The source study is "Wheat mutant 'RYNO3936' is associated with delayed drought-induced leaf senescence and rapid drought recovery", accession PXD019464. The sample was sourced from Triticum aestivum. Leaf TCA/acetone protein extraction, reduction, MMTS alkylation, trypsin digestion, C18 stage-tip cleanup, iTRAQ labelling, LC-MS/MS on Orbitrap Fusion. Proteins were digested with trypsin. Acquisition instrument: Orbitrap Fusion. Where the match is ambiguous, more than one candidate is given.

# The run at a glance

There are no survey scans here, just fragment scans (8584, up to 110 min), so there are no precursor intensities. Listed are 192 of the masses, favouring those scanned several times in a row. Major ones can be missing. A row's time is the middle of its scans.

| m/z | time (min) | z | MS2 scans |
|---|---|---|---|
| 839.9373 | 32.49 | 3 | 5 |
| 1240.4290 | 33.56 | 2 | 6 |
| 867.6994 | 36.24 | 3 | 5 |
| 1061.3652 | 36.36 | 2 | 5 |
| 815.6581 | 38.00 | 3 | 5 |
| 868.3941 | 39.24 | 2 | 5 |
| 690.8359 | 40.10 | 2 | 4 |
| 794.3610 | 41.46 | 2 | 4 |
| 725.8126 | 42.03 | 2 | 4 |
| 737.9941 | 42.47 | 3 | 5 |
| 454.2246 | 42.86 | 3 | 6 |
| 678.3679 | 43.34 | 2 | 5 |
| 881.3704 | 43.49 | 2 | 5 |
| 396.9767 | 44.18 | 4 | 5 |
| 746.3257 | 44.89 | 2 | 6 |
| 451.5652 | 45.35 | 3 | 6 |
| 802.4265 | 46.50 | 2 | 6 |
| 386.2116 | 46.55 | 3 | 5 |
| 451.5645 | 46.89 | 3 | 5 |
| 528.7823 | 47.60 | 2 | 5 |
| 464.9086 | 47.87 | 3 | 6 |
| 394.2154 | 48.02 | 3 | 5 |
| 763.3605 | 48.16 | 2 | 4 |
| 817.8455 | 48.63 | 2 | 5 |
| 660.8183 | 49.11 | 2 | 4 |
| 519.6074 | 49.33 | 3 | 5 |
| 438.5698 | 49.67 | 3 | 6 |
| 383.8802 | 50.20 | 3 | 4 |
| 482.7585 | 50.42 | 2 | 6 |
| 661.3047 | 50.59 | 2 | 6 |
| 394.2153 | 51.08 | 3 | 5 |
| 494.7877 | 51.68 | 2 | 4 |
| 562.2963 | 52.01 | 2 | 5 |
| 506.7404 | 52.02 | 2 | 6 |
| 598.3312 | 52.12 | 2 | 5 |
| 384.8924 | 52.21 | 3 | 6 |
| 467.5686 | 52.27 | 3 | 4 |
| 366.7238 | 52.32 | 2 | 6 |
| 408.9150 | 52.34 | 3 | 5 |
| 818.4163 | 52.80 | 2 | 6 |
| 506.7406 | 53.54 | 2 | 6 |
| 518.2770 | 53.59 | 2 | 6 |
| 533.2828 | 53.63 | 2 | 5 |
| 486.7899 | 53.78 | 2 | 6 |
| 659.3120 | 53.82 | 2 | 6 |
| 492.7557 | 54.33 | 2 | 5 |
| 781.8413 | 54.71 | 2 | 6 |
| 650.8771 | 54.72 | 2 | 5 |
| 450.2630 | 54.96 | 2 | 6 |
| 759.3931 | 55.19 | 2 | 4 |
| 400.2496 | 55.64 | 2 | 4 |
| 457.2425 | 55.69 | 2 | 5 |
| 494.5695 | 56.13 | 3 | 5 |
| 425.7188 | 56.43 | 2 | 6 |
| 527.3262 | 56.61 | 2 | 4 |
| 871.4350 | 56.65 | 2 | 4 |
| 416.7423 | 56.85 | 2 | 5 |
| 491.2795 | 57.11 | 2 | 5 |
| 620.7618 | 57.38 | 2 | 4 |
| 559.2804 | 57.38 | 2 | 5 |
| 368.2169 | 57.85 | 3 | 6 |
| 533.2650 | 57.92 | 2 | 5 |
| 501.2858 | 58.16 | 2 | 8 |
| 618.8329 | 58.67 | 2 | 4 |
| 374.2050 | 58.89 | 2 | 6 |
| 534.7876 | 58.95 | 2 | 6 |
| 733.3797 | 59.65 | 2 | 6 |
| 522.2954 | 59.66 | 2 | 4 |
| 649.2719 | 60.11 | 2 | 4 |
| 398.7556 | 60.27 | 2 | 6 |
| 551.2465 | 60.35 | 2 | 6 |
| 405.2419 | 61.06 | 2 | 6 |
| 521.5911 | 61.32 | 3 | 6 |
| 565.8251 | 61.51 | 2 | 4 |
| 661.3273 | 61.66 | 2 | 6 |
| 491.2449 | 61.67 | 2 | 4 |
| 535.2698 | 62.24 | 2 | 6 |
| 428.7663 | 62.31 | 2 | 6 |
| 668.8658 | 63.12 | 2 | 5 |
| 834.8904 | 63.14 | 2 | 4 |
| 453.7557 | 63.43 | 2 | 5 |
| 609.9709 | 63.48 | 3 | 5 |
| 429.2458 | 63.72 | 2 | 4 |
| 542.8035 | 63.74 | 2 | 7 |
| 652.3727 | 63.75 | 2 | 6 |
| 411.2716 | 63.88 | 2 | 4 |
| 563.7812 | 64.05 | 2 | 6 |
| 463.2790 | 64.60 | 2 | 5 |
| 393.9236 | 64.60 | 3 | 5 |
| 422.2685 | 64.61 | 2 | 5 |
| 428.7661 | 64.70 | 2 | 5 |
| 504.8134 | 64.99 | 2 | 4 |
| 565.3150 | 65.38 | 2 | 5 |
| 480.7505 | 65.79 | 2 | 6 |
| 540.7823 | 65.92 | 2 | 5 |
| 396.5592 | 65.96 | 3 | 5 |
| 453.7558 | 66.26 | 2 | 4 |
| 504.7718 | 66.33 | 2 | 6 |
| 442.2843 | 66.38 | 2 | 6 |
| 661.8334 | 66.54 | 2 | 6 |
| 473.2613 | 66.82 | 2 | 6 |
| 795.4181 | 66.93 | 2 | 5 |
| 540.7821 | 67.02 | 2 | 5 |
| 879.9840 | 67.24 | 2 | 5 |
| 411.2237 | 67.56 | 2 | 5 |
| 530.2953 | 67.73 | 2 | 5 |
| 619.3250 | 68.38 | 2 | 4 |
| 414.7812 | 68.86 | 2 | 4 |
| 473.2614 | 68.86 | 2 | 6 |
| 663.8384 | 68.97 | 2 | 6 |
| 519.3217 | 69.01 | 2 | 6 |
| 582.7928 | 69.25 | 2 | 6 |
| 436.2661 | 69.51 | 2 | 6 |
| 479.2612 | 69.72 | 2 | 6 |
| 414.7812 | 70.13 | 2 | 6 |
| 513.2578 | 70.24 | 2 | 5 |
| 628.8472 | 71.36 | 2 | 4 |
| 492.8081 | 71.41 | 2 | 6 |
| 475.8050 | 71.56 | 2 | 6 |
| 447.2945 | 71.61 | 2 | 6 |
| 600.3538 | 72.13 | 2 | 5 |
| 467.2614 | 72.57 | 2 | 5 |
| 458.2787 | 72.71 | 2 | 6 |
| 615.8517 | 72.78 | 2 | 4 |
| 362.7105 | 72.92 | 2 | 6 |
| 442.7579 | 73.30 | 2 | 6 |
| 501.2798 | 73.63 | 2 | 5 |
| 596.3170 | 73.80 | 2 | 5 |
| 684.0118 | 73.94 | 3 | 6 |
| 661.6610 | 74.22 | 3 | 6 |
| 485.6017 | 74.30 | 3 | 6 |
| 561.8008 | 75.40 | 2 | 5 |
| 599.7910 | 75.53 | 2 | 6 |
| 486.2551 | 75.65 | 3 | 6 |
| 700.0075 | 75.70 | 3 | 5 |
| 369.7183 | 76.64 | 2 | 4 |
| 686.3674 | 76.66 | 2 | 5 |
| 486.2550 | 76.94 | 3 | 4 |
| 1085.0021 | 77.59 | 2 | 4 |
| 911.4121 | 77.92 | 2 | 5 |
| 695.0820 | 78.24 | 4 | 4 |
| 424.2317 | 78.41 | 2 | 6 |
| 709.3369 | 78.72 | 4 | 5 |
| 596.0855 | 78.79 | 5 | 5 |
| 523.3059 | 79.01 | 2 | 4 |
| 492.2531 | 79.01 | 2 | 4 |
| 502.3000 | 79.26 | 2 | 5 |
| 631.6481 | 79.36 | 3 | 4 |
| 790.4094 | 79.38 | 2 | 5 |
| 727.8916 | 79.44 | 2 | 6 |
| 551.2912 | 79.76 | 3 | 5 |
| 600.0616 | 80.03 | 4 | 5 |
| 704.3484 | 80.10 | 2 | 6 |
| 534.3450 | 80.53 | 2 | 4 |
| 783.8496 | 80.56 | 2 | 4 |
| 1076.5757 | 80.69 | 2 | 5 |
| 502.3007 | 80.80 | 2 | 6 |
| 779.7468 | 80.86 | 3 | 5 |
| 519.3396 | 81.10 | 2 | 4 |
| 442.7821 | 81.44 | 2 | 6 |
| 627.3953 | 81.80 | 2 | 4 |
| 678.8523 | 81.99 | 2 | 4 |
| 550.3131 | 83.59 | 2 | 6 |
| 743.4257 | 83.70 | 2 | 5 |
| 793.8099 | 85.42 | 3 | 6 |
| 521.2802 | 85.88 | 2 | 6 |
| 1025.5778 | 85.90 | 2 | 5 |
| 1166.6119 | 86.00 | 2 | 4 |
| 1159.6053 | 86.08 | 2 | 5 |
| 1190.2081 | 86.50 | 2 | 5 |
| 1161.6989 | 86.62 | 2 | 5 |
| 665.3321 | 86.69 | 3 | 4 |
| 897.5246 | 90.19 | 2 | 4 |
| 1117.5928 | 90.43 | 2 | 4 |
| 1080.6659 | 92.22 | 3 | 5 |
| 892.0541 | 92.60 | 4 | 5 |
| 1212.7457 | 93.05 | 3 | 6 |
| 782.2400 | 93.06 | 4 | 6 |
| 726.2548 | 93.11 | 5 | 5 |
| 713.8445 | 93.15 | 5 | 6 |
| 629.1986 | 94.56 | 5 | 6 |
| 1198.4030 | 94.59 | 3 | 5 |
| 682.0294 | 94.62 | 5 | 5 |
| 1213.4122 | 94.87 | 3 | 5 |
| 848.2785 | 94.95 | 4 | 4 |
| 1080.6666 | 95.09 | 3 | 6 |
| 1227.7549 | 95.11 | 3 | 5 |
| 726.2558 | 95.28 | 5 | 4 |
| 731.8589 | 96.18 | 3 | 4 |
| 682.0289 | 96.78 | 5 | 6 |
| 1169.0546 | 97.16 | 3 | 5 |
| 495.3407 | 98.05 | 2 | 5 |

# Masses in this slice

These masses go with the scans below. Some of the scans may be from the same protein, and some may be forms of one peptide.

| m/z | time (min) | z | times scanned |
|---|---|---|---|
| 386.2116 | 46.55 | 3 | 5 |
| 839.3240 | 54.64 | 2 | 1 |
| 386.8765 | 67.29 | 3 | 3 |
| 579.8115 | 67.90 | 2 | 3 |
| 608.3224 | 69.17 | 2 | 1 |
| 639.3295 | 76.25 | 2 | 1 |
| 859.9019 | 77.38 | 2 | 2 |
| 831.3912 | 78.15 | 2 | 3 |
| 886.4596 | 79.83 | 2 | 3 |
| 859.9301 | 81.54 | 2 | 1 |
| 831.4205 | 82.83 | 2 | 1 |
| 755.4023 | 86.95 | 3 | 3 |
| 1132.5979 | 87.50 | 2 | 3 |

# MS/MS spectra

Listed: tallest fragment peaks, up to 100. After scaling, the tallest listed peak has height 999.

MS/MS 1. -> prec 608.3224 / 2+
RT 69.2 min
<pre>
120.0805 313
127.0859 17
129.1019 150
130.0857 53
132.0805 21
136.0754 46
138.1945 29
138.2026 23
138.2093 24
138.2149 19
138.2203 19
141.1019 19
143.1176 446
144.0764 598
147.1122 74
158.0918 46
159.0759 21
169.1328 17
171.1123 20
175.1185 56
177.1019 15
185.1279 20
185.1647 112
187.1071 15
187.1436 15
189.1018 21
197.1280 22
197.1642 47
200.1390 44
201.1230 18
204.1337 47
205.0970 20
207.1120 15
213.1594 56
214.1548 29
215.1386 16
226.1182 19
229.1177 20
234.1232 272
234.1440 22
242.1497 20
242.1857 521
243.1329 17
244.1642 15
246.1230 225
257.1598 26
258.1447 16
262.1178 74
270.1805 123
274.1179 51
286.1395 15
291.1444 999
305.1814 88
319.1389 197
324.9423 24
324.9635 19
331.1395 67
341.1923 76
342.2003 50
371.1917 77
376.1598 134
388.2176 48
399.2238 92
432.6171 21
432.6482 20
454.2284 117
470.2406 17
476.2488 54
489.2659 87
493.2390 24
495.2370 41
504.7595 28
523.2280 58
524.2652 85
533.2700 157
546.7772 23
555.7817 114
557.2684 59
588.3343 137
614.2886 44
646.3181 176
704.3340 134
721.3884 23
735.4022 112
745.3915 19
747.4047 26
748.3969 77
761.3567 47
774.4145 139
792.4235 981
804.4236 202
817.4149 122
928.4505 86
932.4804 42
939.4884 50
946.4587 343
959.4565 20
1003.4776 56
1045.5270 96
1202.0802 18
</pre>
Matched peaks: 147.1122 [y1], 204.1337 [y2], 341.1923 [y3], 557.2684 [y5], 704.3340 [y6], 817.4149 [y7], 946.4587 [y8], 1045.5270 [y9], 171.1123 [b1], 270.1805 [b2], 399.2238 [b3], 129.1019 [y1-H2O], 130.0857 [y1-NH3], 187.1071 [y2-NH3], 928.4505 [y8-H2O], 143.1176 [a1], 242.1857 [a2], 342.2003 [int(VEL)], 489.2659 [int(VELF)], 120.0805 [imm. F]
Rank 1: [Carbamidomethyl]-LVELFSEHGK - 0.85

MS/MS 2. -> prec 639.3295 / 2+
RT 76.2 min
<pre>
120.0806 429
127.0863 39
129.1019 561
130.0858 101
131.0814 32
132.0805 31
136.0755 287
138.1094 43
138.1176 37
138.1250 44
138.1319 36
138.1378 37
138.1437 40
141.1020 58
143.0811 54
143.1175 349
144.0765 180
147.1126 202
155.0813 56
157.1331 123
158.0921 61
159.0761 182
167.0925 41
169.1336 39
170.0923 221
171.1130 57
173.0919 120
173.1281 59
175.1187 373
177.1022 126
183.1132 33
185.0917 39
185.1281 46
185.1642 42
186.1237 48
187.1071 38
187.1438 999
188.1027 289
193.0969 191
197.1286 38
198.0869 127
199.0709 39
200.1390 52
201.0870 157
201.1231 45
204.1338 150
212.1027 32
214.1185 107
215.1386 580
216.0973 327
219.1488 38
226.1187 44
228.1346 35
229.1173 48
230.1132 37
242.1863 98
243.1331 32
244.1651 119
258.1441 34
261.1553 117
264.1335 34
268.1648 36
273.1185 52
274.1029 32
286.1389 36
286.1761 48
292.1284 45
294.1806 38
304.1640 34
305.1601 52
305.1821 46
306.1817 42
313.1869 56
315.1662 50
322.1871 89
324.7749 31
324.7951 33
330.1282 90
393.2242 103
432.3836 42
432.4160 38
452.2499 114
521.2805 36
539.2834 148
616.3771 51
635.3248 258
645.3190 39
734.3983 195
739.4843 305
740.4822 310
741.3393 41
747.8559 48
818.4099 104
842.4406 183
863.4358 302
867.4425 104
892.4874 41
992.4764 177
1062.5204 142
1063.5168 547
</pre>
Matched peaks: 175.1187 [y1], 322.1871 [y2], 393.2242 [y3], 521.2805 [y4], 635.3248 [y5], 734.3983 [y6], 863.4358 [y7], 992.4764 [y8], 1063.5168 [y9], 215.1386 [b2], 286.1761 [b3], 158.0921 [y1-NH3], 305.1601 [y2-NH3], 197.1286 [b2-H2O], 268.1648 [b3-H2O], 187.1438 [a2], 330.1282 [int(AEE)], 120.0806 [imm. F]
Rank 1: TLAEEVNQAFR - 0.99

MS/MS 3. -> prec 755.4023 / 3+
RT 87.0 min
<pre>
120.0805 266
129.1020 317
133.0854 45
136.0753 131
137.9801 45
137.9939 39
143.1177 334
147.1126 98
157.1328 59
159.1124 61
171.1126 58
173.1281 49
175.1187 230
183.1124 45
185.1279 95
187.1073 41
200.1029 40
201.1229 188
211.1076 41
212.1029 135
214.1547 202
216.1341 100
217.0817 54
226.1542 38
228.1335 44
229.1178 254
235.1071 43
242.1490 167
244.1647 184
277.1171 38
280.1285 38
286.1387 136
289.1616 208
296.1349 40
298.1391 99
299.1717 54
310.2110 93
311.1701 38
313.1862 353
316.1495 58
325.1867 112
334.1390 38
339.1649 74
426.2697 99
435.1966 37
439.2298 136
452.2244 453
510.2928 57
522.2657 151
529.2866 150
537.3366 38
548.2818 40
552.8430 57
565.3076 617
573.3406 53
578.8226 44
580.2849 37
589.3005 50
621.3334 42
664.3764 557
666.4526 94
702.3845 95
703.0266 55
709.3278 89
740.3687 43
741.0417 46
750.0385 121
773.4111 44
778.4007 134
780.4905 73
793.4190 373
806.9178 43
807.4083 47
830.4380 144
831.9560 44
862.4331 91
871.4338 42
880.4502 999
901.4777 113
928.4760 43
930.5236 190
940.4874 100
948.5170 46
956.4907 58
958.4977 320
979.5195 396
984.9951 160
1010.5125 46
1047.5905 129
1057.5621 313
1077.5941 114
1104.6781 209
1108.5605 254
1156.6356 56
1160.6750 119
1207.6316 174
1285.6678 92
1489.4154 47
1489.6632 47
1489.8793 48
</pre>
Matched peaks: 175.1187 [y1], 289.1616 [y2], 452.2244 [y3], 565.3076 [y4], 664.3764 [y5], 793.4190 [y6], 880.4502 [y7], 979.5195 [y8], 1108.5605 [y9], 1207.6316 [y10], 185.1279 [b2], 313.1862 [b3], 426.2697 [b4], 573.3406 [b5], 702.3845 [b6], 830.4380 [b7], 901.4777 [b8], 958.4977 [b9], 1057.5621 [b10], 1156.6356 [b11], 1285.6678 [b12], 435.1966 [y3-NH3], 548.2818 [y4-NH3], 862.4331 [y7-H2O], 940.4874 [b9-H2O], 157.1328 [a2], 159.1124 [int(VS-CO)], 187.1073 [int(VS)], 200.1029 [int(AQ)], 201.1229 [int(VE-CO)], 211.1076 [int(VE-H2O)], 214.1547 [int(QL-CO)], 217.0817 [int(SE)], 228.1335 [int(AGV)], 229.1178 [int(VE)], 242.1490 [int(QL)], 277.1171 [int(FE)], 298.1391 [int(EVS-H2O)], 316.1495 [int(EVS)], 120.0805 [imm. F], 136.0753 [imm. Y]
Rank 1: LAQLFEQAGVVEVSEVIYNR - 0.99

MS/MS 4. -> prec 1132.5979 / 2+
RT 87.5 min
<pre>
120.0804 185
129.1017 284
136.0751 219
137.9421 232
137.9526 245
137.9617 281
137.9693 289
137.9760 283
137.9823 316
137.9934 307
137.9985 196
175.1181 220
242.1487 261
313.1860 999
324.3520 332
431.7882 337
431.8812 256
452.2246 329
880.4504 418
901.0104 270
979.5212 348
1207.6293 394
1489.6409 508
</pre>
Same neutral mass as scan 3, at another charge. Shared peaks include scan 3's b3, y1, y3, y7, y8 and y10.
Matched peaks: 175.1181 [y1], 452.2246 [y3], 880.4504 [y7], 979.5212 [y8], 1207.6293 [y10], 313.1860 [b3], 242.1487 [int(QL)], 120.0804 [imm. F], 136.0751 [imm. Y]
Rank 1: LAQLFEQAGVVEVSEVIYNR - 0.90

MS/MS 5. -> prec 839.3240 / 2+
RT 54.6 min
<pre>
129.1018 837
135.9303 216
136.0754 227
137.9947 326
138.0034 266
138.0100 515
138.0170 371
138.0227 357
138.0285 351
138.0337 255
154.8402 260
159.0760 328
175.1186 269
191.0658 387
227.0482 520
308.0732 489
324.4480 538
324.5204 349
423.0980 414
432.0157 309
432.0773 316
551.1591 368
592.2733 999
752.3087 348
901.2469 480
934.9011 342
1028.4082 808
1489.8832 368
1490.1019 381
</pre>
Matched peaks: 592.2733 [y5], 752.3087 [y6], 1028.4082 [y8], 308.0732 [b2], 423.0980 [b3], 551.1591 [b4], 129.1018 [y1-H2O]
Rank 1: C[Carbamidomethyl]M[Oxidation]DQVFEC[Carbamidomethyl]PSTC[Carbamidomethyl]K - 0.99

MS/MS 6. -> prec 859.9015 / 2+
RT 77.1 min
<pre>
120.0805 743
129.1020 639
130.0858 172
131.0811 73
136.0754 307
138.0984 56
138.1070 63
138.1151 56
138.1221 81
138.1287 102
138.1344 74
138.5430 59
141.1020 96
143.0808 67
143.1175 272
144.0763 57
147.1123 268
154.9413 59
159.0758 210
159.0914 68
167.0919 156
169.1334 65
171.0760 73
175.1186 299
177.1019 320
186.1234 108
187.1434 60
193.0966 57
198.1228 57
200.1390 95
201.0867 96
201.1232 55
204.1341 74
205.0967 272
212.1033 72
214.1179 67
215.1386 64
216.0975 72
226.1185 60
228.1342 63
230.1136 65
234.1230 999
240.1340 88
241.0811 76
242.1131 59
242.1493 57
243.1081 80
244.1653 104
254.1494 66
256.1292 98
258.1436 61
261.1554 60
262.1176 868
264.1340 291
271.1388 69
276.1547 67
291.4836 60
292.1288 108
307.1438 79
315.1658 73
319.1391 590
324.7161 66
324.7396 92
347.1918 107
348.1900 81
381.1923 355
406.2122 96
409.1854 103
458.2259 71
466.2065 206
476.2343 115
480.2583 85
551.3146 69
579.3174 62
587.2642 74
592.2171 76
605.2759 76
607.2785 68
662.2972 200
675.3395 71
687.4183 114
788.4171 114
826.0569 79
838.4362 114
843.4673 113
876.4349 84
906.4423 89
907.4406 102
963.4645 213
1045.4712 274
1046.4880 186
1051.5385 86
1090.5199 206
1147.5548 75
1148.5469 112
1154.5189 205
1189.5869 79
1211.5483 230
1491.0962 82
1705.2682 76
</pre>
Matched peaks: 147.1123 [y1], 276.1547 [y2], 347.1918 [y3], 476.2343 [y4], 605.2759 [y5], 906.4423 [y8], 1154.5189 [y10], 262.1176 [b2], 319.1391 [b3], 466.2065 [b4], 129.1020 [y1-H2O], 130.0858 [y1-NH3], 258.1436 [y2-H2O], 458.2259 [y4-H2O], 587.2642 [y5-H2O], 1090.5199 [y10-CH4SO], 1189.5869 [y11-CH4SO], 234.1230 [a2], 348.1900 [int(FVT)], 120.0805 [imm. F], 907.4406 [y8 iso1]
Rank 1: [Carbamidomethyl]-GFGFVTM[Oxidation]STIEEAEK - 0.65 or GFGFVTM[Oxidation]STIE[Carbamidomethyl]EAEK - 0.05

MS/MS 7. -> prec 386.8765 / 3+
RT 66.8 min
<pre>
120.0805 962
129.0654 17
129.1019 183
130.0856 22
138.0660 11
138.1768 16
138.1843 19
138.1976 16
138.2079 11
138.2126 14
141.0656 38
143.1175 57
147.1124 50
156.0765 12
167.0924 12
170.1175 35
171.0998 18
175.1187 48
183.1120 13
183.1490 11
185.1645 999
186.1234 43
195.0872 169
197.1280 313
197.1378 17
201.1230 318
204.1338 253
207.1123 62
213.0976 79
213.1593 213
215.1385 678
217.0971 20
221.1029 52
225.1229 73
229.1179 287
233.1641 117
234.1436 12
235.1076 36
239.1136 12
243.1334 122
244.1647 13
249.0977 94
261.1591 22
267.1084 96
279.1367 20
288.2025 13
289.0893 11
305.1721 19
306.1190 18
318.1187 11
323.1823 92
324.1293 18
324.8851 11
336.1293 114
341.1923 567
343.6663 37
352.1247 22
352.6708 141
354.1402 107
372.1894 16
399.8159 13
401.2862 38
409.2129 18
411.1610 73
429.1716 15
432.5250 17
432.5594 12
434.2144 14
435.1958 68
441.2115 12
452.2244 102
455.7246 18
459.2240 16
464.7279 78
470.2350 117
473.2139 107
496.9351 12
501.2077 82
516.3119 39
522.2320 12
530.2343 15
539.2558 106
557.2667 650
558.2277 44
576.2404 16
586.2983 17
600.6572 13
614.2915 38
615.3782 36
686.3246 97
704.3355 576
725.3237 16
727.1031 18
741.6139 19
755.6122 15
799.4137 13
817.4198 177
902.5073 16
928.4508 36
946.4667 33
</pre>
Relative to scan 1, the neutral mass is about 57.02 Da lighter. Shared peaks include that scan's y1, y2, y3, y5, y6, y7 and y8. Shifted by that mass: that scan's b2 to 213.1593.
Matched peaks: 147.1124 [y1], 204.1338 [y2], 341.1923 [y3], 171.0998 [y3++], 470.2350 [y4], 557.2667 [y5], 279.1367 [y5++], 704.3355 [y6], 352.6708 [y6++], 817.4198 [y7], 409.2129 [y7++], 946.4667 [y8], 213.1593 [b2], 129.1019 [y1-H2O], 130.0856 [y1-NH3], 186.1234 [y2-H2O], 323.1823 [y3-H2O], 452.2244 [y4-H2O], 539.2558 [y5-H2O], 686.3246 [y6-H2O], 343.6663 [y6-H2O++], 799.4137 [y7-H2O], 928.4508 [y8-H2O], 464.7279 [y8-H2O++], 185.1645 [a2], 167.0924 [int(HG-CO)], 195.0872 [int(HG)], 201.1230 [int(VE-CO)], 207.1123 [int(FS-CO)], 215.1385 [int(EL-CO)], 217.0971 [int(FS-H2O)], 225.1229 [int(EL-H2O)], 229.1179 [int(VE)], 233.1641 [int(LF-CO)], 235.1076 [int(FS)], 239.1136 [int(EH-CO)], 243.1334 [int(EL)], 249.0977 [int(EH-H2O)], 261.1591 [int(LF)], 267.1084 [int(EH)], 306.1190 [int(EHG-H2O)], 324.1293 [int(EHG)], 336.1293 [int(SEH-H2O)], 354.1402 [int(SEH)], 411.1610 [int(SEHG)], 501.2077 [int(FSEH)], 120.0805 [imm. F]
Rank 1: LVELFSEHGK - 0.99

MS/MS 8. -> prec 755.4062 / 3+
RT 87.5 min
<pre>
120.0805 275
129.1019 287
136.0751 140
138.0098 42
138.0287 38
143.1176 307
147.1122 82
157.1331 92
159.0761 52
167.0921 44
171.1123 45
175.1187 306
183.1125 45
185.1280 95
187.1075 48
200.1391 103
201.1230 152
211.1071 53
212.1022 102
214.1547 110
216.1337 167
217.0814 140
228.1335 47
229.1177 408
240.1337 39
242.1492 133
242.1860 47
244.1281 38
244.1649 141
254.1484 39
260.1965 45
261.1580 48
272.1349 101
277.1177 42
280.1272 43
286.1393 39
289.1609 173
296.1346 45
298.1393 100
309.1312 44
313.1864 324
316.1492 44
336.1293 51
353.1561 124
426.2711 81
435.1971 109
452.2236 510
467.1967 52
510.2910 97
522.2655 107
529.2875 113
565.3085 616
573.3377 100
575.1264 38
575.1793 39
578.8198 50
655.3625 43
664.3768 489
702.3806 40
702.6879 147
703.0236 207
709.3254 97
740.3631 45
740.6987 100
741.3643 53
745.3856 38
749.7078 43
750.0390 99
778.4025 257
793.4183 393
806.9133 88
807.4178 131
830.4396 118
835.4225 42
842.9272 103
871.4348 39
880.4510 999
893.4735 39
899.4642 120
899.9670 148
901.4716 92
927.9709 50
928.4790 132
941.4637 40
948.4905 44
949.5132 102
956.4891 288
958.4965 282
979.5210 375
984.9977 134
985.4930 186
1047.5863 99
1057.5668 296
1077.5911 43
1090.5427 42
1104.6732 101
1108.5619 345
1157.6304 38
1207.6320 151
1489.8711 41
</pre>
Same precursor as scan 3. Shared peaks include that scan's y3, y4, y5, y6, y7, y8, y9 and y10.
Matched peaks: 175.1187 [y1], 289.1609 [y2], 452.2236 [y3], 565.3085 [y4], 664.3768 [y5], 793.4183 [y6], 880.4510 [y7], 979.5210 [y8], 1108.5619 [y9], 1207.6320 [y10], 185.1280 [b2], 313.1864 [b3], 426.2711 [b4], 573.3377 [b5], 702.3806 [b6], 830.4396 [b7], 901.4716 [b8], 958.4965 [b9], 1057.5668 [b10], 272.1349 [y2-NH3], 435.1971 [y3-NH3], 1090.5427 [y9-H2O], 941.4637 [b9-NH3], 157.1331 [a2], 187.1075 [int(VS)], 201.1230 [int(VE-CO)], 211.1071 [int(VE-H2O)], 214.1547 [int(QL-CO)], 217.0814 [int(SE)], 228.1335 [int(AGV)], 229.1177 [int(VE)], 242.1492 [int(QL)], 261.1580 [int(LF)], 277.1177 [int(FE)], 298.1393 [int(EVS-H2O)], 316.1492 [int(EVS)], 120.0805 [imm. F], 136.0751 [imm. Y]
Rank 1: LAQLFEQAGVVEVSEVIYNR - 0.99

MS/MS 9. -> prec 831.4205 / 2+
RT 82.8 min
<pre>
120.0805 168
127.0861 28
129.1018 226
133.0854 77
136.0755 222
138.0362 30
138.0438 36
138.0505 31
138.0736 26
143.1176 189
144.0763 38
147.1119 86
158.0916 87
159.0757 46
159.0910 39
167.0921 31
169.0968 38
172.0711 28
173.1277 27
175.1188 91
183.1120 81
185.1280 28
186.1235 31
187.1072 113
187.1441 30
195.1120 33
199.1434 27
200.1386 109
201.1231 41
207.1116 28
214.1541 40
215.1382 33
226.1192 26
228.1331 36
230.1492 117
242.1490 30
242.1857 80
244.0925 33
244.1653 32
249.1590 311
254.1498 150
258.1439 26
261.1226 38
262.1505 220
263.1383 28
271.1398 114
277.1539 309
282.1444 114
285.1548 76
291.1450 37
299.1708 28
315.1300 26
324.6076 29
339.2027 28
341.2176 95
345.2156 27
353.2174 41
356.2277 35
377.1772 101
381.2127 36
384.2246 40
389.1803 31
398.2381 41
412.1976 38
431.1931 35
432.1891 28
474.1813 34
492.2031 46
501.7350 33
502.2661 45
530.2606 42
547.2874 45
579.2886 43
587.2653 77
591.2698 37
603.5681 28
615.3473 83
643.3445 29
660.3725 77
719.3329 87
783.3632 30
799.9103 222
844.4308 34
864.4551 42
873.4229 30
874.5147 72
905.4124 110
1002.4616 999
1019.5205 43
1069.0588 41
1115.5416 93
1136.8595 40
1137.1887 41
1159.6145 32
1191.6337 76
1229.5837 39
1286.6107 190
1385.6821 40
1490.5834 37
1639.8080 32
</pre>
Matched peaks: 175.1188 [y1], 262.1505 [y2], 377.1772 [y3], 492.2031 [y4], 591.2698 [y5], 719.3329 [y6], 905.4124 [y7], 1002.4616 [y8], 501.7350 [y8++], 1115.5416 [y9], 1229.5837 [y10], 1286.6107 [y11], 1385.6821 [y12], 277.1539 [b2], 547.2874 [b5], 660.3725 [b6], 158.0916 [y1-NH3], 530.2606 [b5-NH3], 643.3445 [b6-NH3], 249.1590 [a2], 144.0763 [int(GN-CO)], 172.0711 [int(GN)], 200.1386 [int(NL-CO)], 228.1331 [int(NL)], 263.1383 [int(YV)], 271.1398 [int(VGN)], 285.1548 [int(GNL)], 384.2246 [int(VGNL)], 412.1976 [int(PWQ)], 136.0755 [imm. Y], 159.0910 [imm. W]
Rank 1: IYVGNLPWQVDDSR - 0.99

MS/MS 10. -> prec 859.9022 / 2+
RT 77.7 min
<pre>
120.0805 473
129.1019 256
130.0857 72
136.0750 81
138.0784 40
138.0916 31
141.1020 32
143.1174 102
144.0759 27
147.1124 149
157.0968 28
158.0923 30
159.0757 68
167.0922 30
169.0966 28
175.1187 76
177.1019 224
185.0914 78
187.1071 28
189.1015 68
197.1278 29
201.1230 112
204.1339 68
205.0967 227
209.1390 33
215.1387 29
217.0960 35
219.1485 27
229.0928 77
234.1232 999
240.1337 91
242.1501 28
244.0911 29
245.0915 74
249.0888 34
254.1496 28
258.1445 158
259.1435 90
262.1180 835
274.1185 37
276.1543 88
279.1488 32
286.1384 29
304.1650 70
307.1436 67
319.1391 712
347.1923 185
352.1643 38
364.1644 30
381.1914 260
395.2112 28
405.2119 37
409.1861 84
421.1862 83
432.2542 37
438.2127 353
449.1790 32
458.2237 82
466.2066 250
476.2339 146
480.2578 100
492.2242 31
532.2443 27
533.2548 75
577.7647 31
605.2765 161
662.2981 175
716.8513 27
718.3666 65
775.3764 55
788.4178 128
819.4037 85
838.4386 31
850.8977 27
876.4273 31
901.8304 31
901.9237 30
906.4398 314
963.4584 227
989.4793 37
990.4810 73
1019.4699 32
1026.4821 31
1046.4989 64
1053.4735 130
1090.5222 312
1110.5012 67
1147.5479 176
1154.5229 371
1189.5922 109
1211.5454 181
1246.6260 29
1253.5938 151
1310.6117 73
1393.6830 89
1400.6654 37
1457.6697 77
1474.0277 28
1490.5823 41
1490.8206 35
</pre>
Matched peaks: 147.1124 [y1], 276.1543 [y2], 347.1923 [y3], 476.2339 [y4], 605.2765 [y5], 718.3666 [y6], 819.4037 [y7], 906.4398 [y8], 1053.4735 [y9], 1154.5229 [y10], 577.7647 [y10++], 1253.5938 [y11], 1400.6654 [y12], 1457.6697 [y13], 262.1180 [b2], 319.1391 [b3], 466.2066 [b4], 129.1019 [y1-H2O], 130.0857 [y1-NH3], 258.1445 [y2-H2O], 458.2237 [y4-H2O], 989.4793 [y9-CH4SO], 1090.5222 [y10-CH4SO], 1189.5922 [y11-CH4SO], 1393.6830 [y13-CH4SO], 234.1232 [a2], 438.2127 [a4], 850.8977 [prec-H2O++], 177.1019 [int(FG-CO)], 197.1278 [int(TI-H2O)], 201.1230 [int(VT)], 205.0967 [int(FG)], 215.1387 [int(TI)], 249.0888 [int(TM[Oxidation])], 304.1650 [int(GFV)], 352.1643 [int(FGF)], 405.2119 [int(GFVT)], 120.0805 [imm. F]
Rank 1: [Carbamidomethyl]-GFGFVTM[Oxidation]STIEEAEK - 0.65

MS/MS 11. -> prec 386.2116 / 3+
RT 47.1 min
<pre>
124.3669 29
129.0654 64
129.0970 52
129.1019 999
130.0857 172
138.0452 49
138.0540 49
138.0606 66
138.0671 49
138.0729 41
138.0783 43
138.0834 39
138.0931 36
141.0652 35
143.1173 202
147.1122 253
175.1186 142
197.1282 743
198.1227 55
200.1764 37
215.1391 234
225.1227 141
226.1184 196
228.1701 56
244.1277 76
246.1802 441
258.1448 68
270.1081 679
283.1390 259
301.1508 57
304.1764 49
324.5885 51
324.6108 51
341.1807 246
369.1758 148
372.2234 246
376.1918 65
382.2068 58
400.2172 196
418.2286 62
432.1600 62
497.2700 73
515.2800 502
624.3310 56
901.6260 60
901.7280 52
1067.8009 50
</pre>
Matched peaks: nothing assigned
Rank 1: no reliable match

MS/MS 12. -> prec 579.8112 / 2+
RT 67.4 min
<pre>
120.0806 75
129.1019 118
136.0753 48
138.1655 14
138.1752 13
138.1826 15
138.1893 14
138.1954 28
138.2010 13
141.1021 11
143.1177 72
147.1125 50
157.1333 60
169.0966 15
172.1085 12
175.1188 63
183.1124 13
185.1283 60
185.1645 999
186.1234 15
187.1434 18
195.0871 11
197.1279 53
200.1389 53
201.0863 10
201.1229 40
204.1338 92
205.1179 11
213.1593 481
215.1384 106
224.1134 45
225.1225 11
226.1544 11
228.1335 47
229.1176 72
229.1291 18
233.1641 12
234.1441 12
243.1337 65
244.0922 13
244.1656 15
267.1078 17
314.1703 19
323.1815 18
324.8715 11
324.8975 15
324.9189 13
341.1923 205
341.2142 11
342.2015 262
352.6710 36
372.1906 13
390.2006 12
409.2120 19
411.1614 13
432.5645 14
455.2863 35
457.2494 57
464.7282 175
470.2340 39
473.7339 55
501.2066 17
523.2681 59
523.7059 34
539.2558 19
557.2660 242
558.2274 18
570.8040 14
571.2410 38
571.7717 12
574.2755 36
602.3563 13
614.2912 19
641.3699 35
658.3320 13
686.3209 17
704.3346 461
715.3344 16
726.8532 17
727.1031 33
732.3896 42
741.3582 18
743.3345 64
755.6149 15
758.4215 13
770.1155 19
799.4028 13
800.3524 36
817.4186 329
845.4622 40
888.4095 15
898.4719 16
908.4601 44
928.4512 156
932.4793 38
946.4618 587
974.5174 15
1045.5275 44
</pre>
Same neutral mass as scan 7, at another charge. Recurring here: that scan's y3, y4, y5, y6, y6++, y7, y7++ and y8.
Matched peaks: 147.1125 [y1], 204.1338 [y2], 341.1923 [y3], 470.2340 [y4], 557.2660 [y5], 704.3346 [y6], 352.6710 [y6++], 817.4186 [y7], 409.2120 [y7++], 946.4618 [y8], 473.7339 [y8++], 1045.5275 [y9], 523.2681 [y9++], 213.1593 [b2], 342.2015 [b3], 455.2863 [b4], 602.3563 [b5], 129.1019 [y1-H2O], 186.1234 [y2-H2O], 323.1815 [y3-H2O], 539.2558 [y5-H2O], 686.3209 [y6-H2O], 799.4028 [y7-H2O], 928.4512 [y8-H2O], 464.7282 [y8-H2O++], 185.1645 [a2], 570.8040 [prec-H2O++], 195.0871 [int(HG)], 201.1229 [int(VE-CO)], 215.1384 [int(EL-CO)], 225.1225 [int(EL-H2O)], 229.1176 [int(VE)], 243.1337 [int(EL)], 267.1078 [int(EH)], 372.1906 [int(ELF-H2O)], 390.2006 [int(ELF)], 411.1614 [int(SEHG)], 501.2066 [int(FSEH)], 120.0806 [imm. F]
Rank 1: LVELFSEHGK - 0.99

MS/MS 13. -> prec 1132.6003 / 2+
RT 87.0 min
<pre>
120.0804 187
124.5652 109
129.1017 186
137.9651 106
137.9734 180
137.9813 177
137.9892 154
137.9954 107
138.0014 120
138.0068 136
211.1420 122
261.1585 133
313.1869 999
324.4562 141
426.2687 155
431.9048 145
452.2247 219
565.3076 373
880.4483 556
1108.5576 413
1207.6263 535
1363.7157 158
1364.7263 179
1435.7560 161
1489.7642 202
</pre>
Same neutral mass as scan 3, in a different charge state and at about the same time. The peaks in common include scan 3's b3, b4, y3, y4, y7, y9 and y10.
Matched peaks: 452.2247 [y3], 565.3076 [y4], 880.4483 [y7], 1108.5576 [y9], 1207.6263 [y10], 1363.7157 [y12], 313.1869 [b3], 426.2687 [b4], 261.1585 [int(LF)], 120.0804 [imm. F], 1364.7263 [y12 iso1]
Rank 1: LAQLFEQAGVVEVSEVIYNR - 0.90

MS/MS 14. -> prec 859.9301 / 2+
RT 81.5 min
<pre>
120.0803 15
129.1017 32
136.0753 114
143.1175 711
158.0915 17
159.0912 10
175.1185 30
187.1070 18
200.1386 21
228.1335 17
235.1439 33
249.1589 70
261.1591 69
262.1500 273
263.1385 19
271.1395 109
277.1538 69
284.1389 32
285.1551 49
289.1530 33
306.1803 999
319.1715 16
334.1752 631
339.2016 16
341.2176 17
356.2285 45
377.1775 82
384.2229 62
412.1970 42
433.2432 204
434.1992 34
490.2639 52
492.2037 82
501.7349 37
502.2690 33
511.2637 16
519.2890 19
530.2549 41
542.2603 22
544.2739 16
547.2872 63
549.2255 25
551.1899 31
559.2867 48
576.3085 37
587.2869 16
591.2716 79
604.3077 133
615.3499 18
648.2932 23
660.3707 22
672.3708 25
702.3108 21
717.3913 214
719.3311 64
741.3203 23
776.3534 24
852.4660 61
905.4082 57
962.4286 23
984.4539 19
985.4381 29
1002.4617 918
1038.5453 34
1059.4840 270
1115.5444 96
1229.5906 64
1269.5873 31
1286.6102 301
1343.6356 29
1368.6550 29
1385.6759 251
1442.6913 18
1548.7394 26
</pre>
Relative to scan 9, the neutral mass is about 57.02 Da heavier. Shared peaks include that scan's y6, y7, y8, y8++, y9, y10, y11 and y12. Shifted by that mass: that scan's b2 to 334.1752, b5 to 604.3077, b6 to 717.3913.
Matched peaks: 175.1185 [y1], 262.1500 [y2], 377.1775 [y3], 492.2037 [y4], 591.2716 [y5], 719.3311 [y6], 905.4082 [y7], 1002.4617 [y8], 501.7349 [y8++], 1115.5444 [y9], 1229.5906 [y10], 1286.6102 [y11], 1385.6759 [y12], 1548.7394 [y13], 334.1752 [b2], 433.2432 [b3], 490.2639 [b4], 604.3077 [b5], 717.3913 [b6], 158.0915 [y1-NH3], 984.4539 [y8-H2O], 985.4381 [y8-NH3], 1269.5873 [y11-NH3], 1368.6550 [y12-NH3], 587.2869 [b5-NH3], 143.1175 [a1], 306.1803 [a2], 576.3085 [a5], 200.1386 [int(NL-CO)], 228.1335 [int(NL)], 235.1439 [int(YV-CO)], 263.1385 [int(YV)], 271.1395 [int(VGN)], 284.1389 [int(PW)], 285.1551 [int(GNL)], 384.2229 [int(VGNL)], 412.1970 [int(PWQ)], 434.1992 [int(YVGN)], 511.2637 [int(NLPW)], 741.3203 [int(PWQVDD)], 136.0753 [imm. Y], 159.0912 [imm. W]
Rank 1: [Carbamidomethyl]-IYVGNLPWQVDDSR - 0.85

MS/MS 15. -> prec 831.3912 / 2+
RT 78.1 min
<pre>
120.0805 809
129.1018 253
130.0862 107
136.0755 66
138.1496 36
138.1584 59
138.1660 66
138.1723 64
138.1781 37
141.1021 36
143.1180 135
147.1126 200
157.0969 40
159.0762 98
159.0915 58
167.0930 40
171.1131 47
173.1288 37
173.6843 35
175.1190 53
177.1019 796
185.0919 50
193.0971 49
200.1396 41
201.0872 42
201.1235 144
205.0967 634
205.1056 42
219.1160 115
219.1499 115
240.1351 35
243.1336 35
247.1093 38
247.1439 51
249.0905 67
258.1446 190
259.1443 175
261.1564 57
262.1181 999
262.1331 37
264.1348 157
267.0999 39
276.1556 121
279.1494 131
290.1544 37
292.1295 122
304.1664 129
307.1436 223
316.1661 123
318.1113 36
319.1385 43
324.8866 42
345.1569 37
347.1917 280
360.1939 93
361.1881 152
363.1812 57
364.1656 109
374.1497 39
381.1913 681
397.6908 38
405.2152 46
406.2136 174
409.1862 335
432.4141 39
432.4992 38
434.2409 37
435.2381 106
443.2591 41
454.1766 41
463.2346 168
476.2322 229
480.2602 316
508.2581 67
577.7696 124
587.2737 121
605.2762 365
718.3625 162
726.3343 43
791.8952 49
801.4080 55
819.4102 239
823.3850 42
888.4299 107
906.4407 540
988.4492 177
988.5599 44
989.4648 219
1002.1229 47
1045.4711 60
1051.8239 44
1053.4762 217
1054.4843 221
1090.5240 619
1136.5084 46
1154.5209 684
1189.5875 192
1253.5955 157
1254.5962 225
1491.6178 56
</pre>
Matched peaks: 147.1126 [y1], 276.1556 [y2], 347.1917 [y3], 476.2322 [y4], 605.2762 [y5], 718.3625 [y6], 819.4102 [y7], 906.4407 [y8], 1053.4762 [y9], 1154.5209 [y10], 577.7696 [y10++], 1253.5955 [y11], 205.0967 [b2], 262.1181 [b3], 409.1862 [b4], 508.2581 [b5], 129.1018 [y1-H2O], 130.0862 [y1-NH3], 258.1446 [y2-H2O], 587.2737 [y5-H2O], 888.4299 [y8-H2O], 1090.5240 [y10-CH4SO], 1136.5084 [y10-H2O], 1189.5875 [y11-CH4SO], 177.1019 [a2], 381.1913 [a4], 480.2602 [a5], 173.1288 [int(VT-CO)], 201.0872 [int(EA)], 201.1235 [int(VT)], 219.1499 [int(FV-CO)], 243.1336 [int(IE)], 247.1439 [int(FV)], 249.0905 [int(TM[Oxidation])], 304.1664 [int(GFV)], 405.2152 [int(GFVT)], 120.0805 [imm. F], 1054.4843 [y9 iso1], 1254.5962 [y11 iso1]
Rank 1: GFGFVTM[Oxidation]STIEEAEK - 0.99

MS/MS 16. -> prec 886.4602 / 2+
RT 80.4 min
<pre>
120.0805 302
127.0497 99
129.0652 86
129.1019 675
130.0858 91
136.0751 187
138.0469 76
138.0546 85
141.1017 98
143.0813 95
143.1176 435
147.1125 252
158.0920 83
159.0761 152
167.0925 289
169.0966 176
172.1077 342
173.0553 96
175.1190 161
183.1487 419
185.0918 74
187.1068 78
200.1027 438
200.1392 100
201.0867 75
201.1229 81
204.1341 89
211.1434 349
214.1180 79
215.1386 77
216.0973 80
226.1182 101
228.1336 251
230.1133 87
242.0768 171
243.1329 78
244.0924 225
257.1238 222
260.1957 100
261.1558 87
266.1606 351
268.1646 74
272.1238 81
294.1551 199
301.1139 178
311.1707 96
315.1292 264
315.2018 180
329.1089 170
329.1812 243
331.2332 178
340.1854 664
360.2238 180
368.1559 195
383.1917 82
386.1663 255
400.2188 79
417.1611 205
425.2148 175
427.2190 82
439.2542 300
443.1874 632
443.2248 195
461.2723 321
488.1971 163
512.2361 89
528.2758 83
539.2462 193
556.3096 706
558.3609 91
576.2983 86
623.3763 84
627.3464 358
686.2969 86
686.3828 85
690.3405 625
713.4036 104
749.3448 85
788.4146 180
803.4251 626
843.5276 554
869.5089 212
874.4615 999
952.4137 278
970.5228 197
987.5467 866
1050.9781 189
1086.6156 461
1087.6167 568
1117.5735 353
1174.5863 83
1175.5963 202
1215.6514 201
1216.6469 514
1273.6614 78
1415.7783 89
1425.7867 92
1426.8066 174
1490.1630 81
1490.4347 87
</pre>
Matched peaks: 147.1125 [y1], 360.2238 [y4], 461.2723 [y5], 576.2983 [y6], 690.3405 [y7], 803.4251 [y8], 874.4615 [y9], 987.5467 [y10], 1086.6156 [y11], 1215.6514 [y12], 1425.7867 [y14], 713.4036 [y14++], 173.0553 [b2], 686.2969 [b7], 129.1019 [y1-H2O], 130.0858 [y1-NH3], 970.5228 [y10-NH3], 242.0768 [b3-H2O], 329.1089 [b4-H2O], 539.2462 [b6-H2O], 214.1180 [int(GGV)], 216.0973 [int(TGG)], 272.1238 [int(SSP)], 340.1854 [int(PLE)], 427.2190 [int(SPLE)], 439.2542 [int(PLEV)], 623.3763 [int(PLEVIA)], 1087.6167 [y11 iso1]
Rank 1: GDSSPLEVIAINDTGGVK - 0.99

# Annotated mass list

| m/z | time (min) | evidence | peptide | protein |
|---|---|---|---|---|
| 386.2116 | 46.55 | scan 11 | unknown | - |
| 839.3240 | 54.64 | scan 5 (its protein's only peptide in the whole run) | C[Carbamidomethyl]M[Oxidation]DQVFEC[Carbamidomethyl]PSTC[Carbamidomethyl]K | Bowman-Birk type proteinase inhibitor I-2B (P09863) (rests on one peptide) |
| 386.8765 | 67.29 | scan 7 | LVELFSEHGK | RRM domain-containing protein (A0A3B6LSH6) |
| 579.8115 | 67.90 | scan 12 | LVELFSEHGK | RRM domain-containing protein (A0A3B6LSH6) |
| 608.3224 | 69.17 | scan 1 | [Carbamidomethyl]-LVELFSEHGK | RRM domain-containing protein (A0A3B6LSH6) |
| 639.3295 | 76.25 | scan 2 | TLAEEVNQAFR | Glyceraldehyde-3-phosphate dehydrogenase (A0A9R1J303) |
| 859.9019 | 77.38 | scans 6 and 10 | [Carbamidomethyl]-GFGFVTM[Oxidation]STIEEAEK (uncertain) | RRM domain-containing protein (A0A3B6LSH6), if the peptide is right |
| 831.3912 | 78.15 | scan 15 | GFGFVTM[Oxidation]STIEEAEK | RRM domain-containing protein (A0A3B6LSH6) |
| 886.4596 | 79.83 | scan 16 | GDSSPLEVIAINDTGGVK | Glyceraldehyde-3-phosphate dehydrogenase (A0A9R1J303) |
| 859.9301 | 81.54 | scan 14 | [Carbamidomethyl]-IYVGNLPWQVDDSR | RRM domain-containing protein (A0A3B6LSH6) |
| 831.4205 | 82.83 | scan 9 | IYVGNLPWQVDDSR | RRM domain-containing protein (A0A3B6LSH6) |
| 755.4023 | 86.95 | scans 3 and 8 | LAQLFEQAGVVEVSEVIYNR | RRM domain-containing protein (A0A3B6LSH6) |
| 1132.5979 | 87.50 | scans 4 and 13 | LAQLFEQAGVVEVSEVIYNR | RRM domain-containing protein (A0A3B6LSH6) |

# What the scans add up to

- Scans 1, 3, 4, 7, 8, 9, 12, 13, 14 and 15: 4 peptides of RRM domain-containing protein (LOC123113146, A0A3B6LSH6). These scans cover residues 133-152, 159-173 and 213-236 of its 295 residues. Scans 6 and 10 may belong here too.
- Scans 2 and 16: 2 peptides of Glyceraldehyde-3-phosphate dehydrogenase (CFC21_017810, A0A9R1J303). These scans cover residues 88-105 and 318-328 of its 401 residues.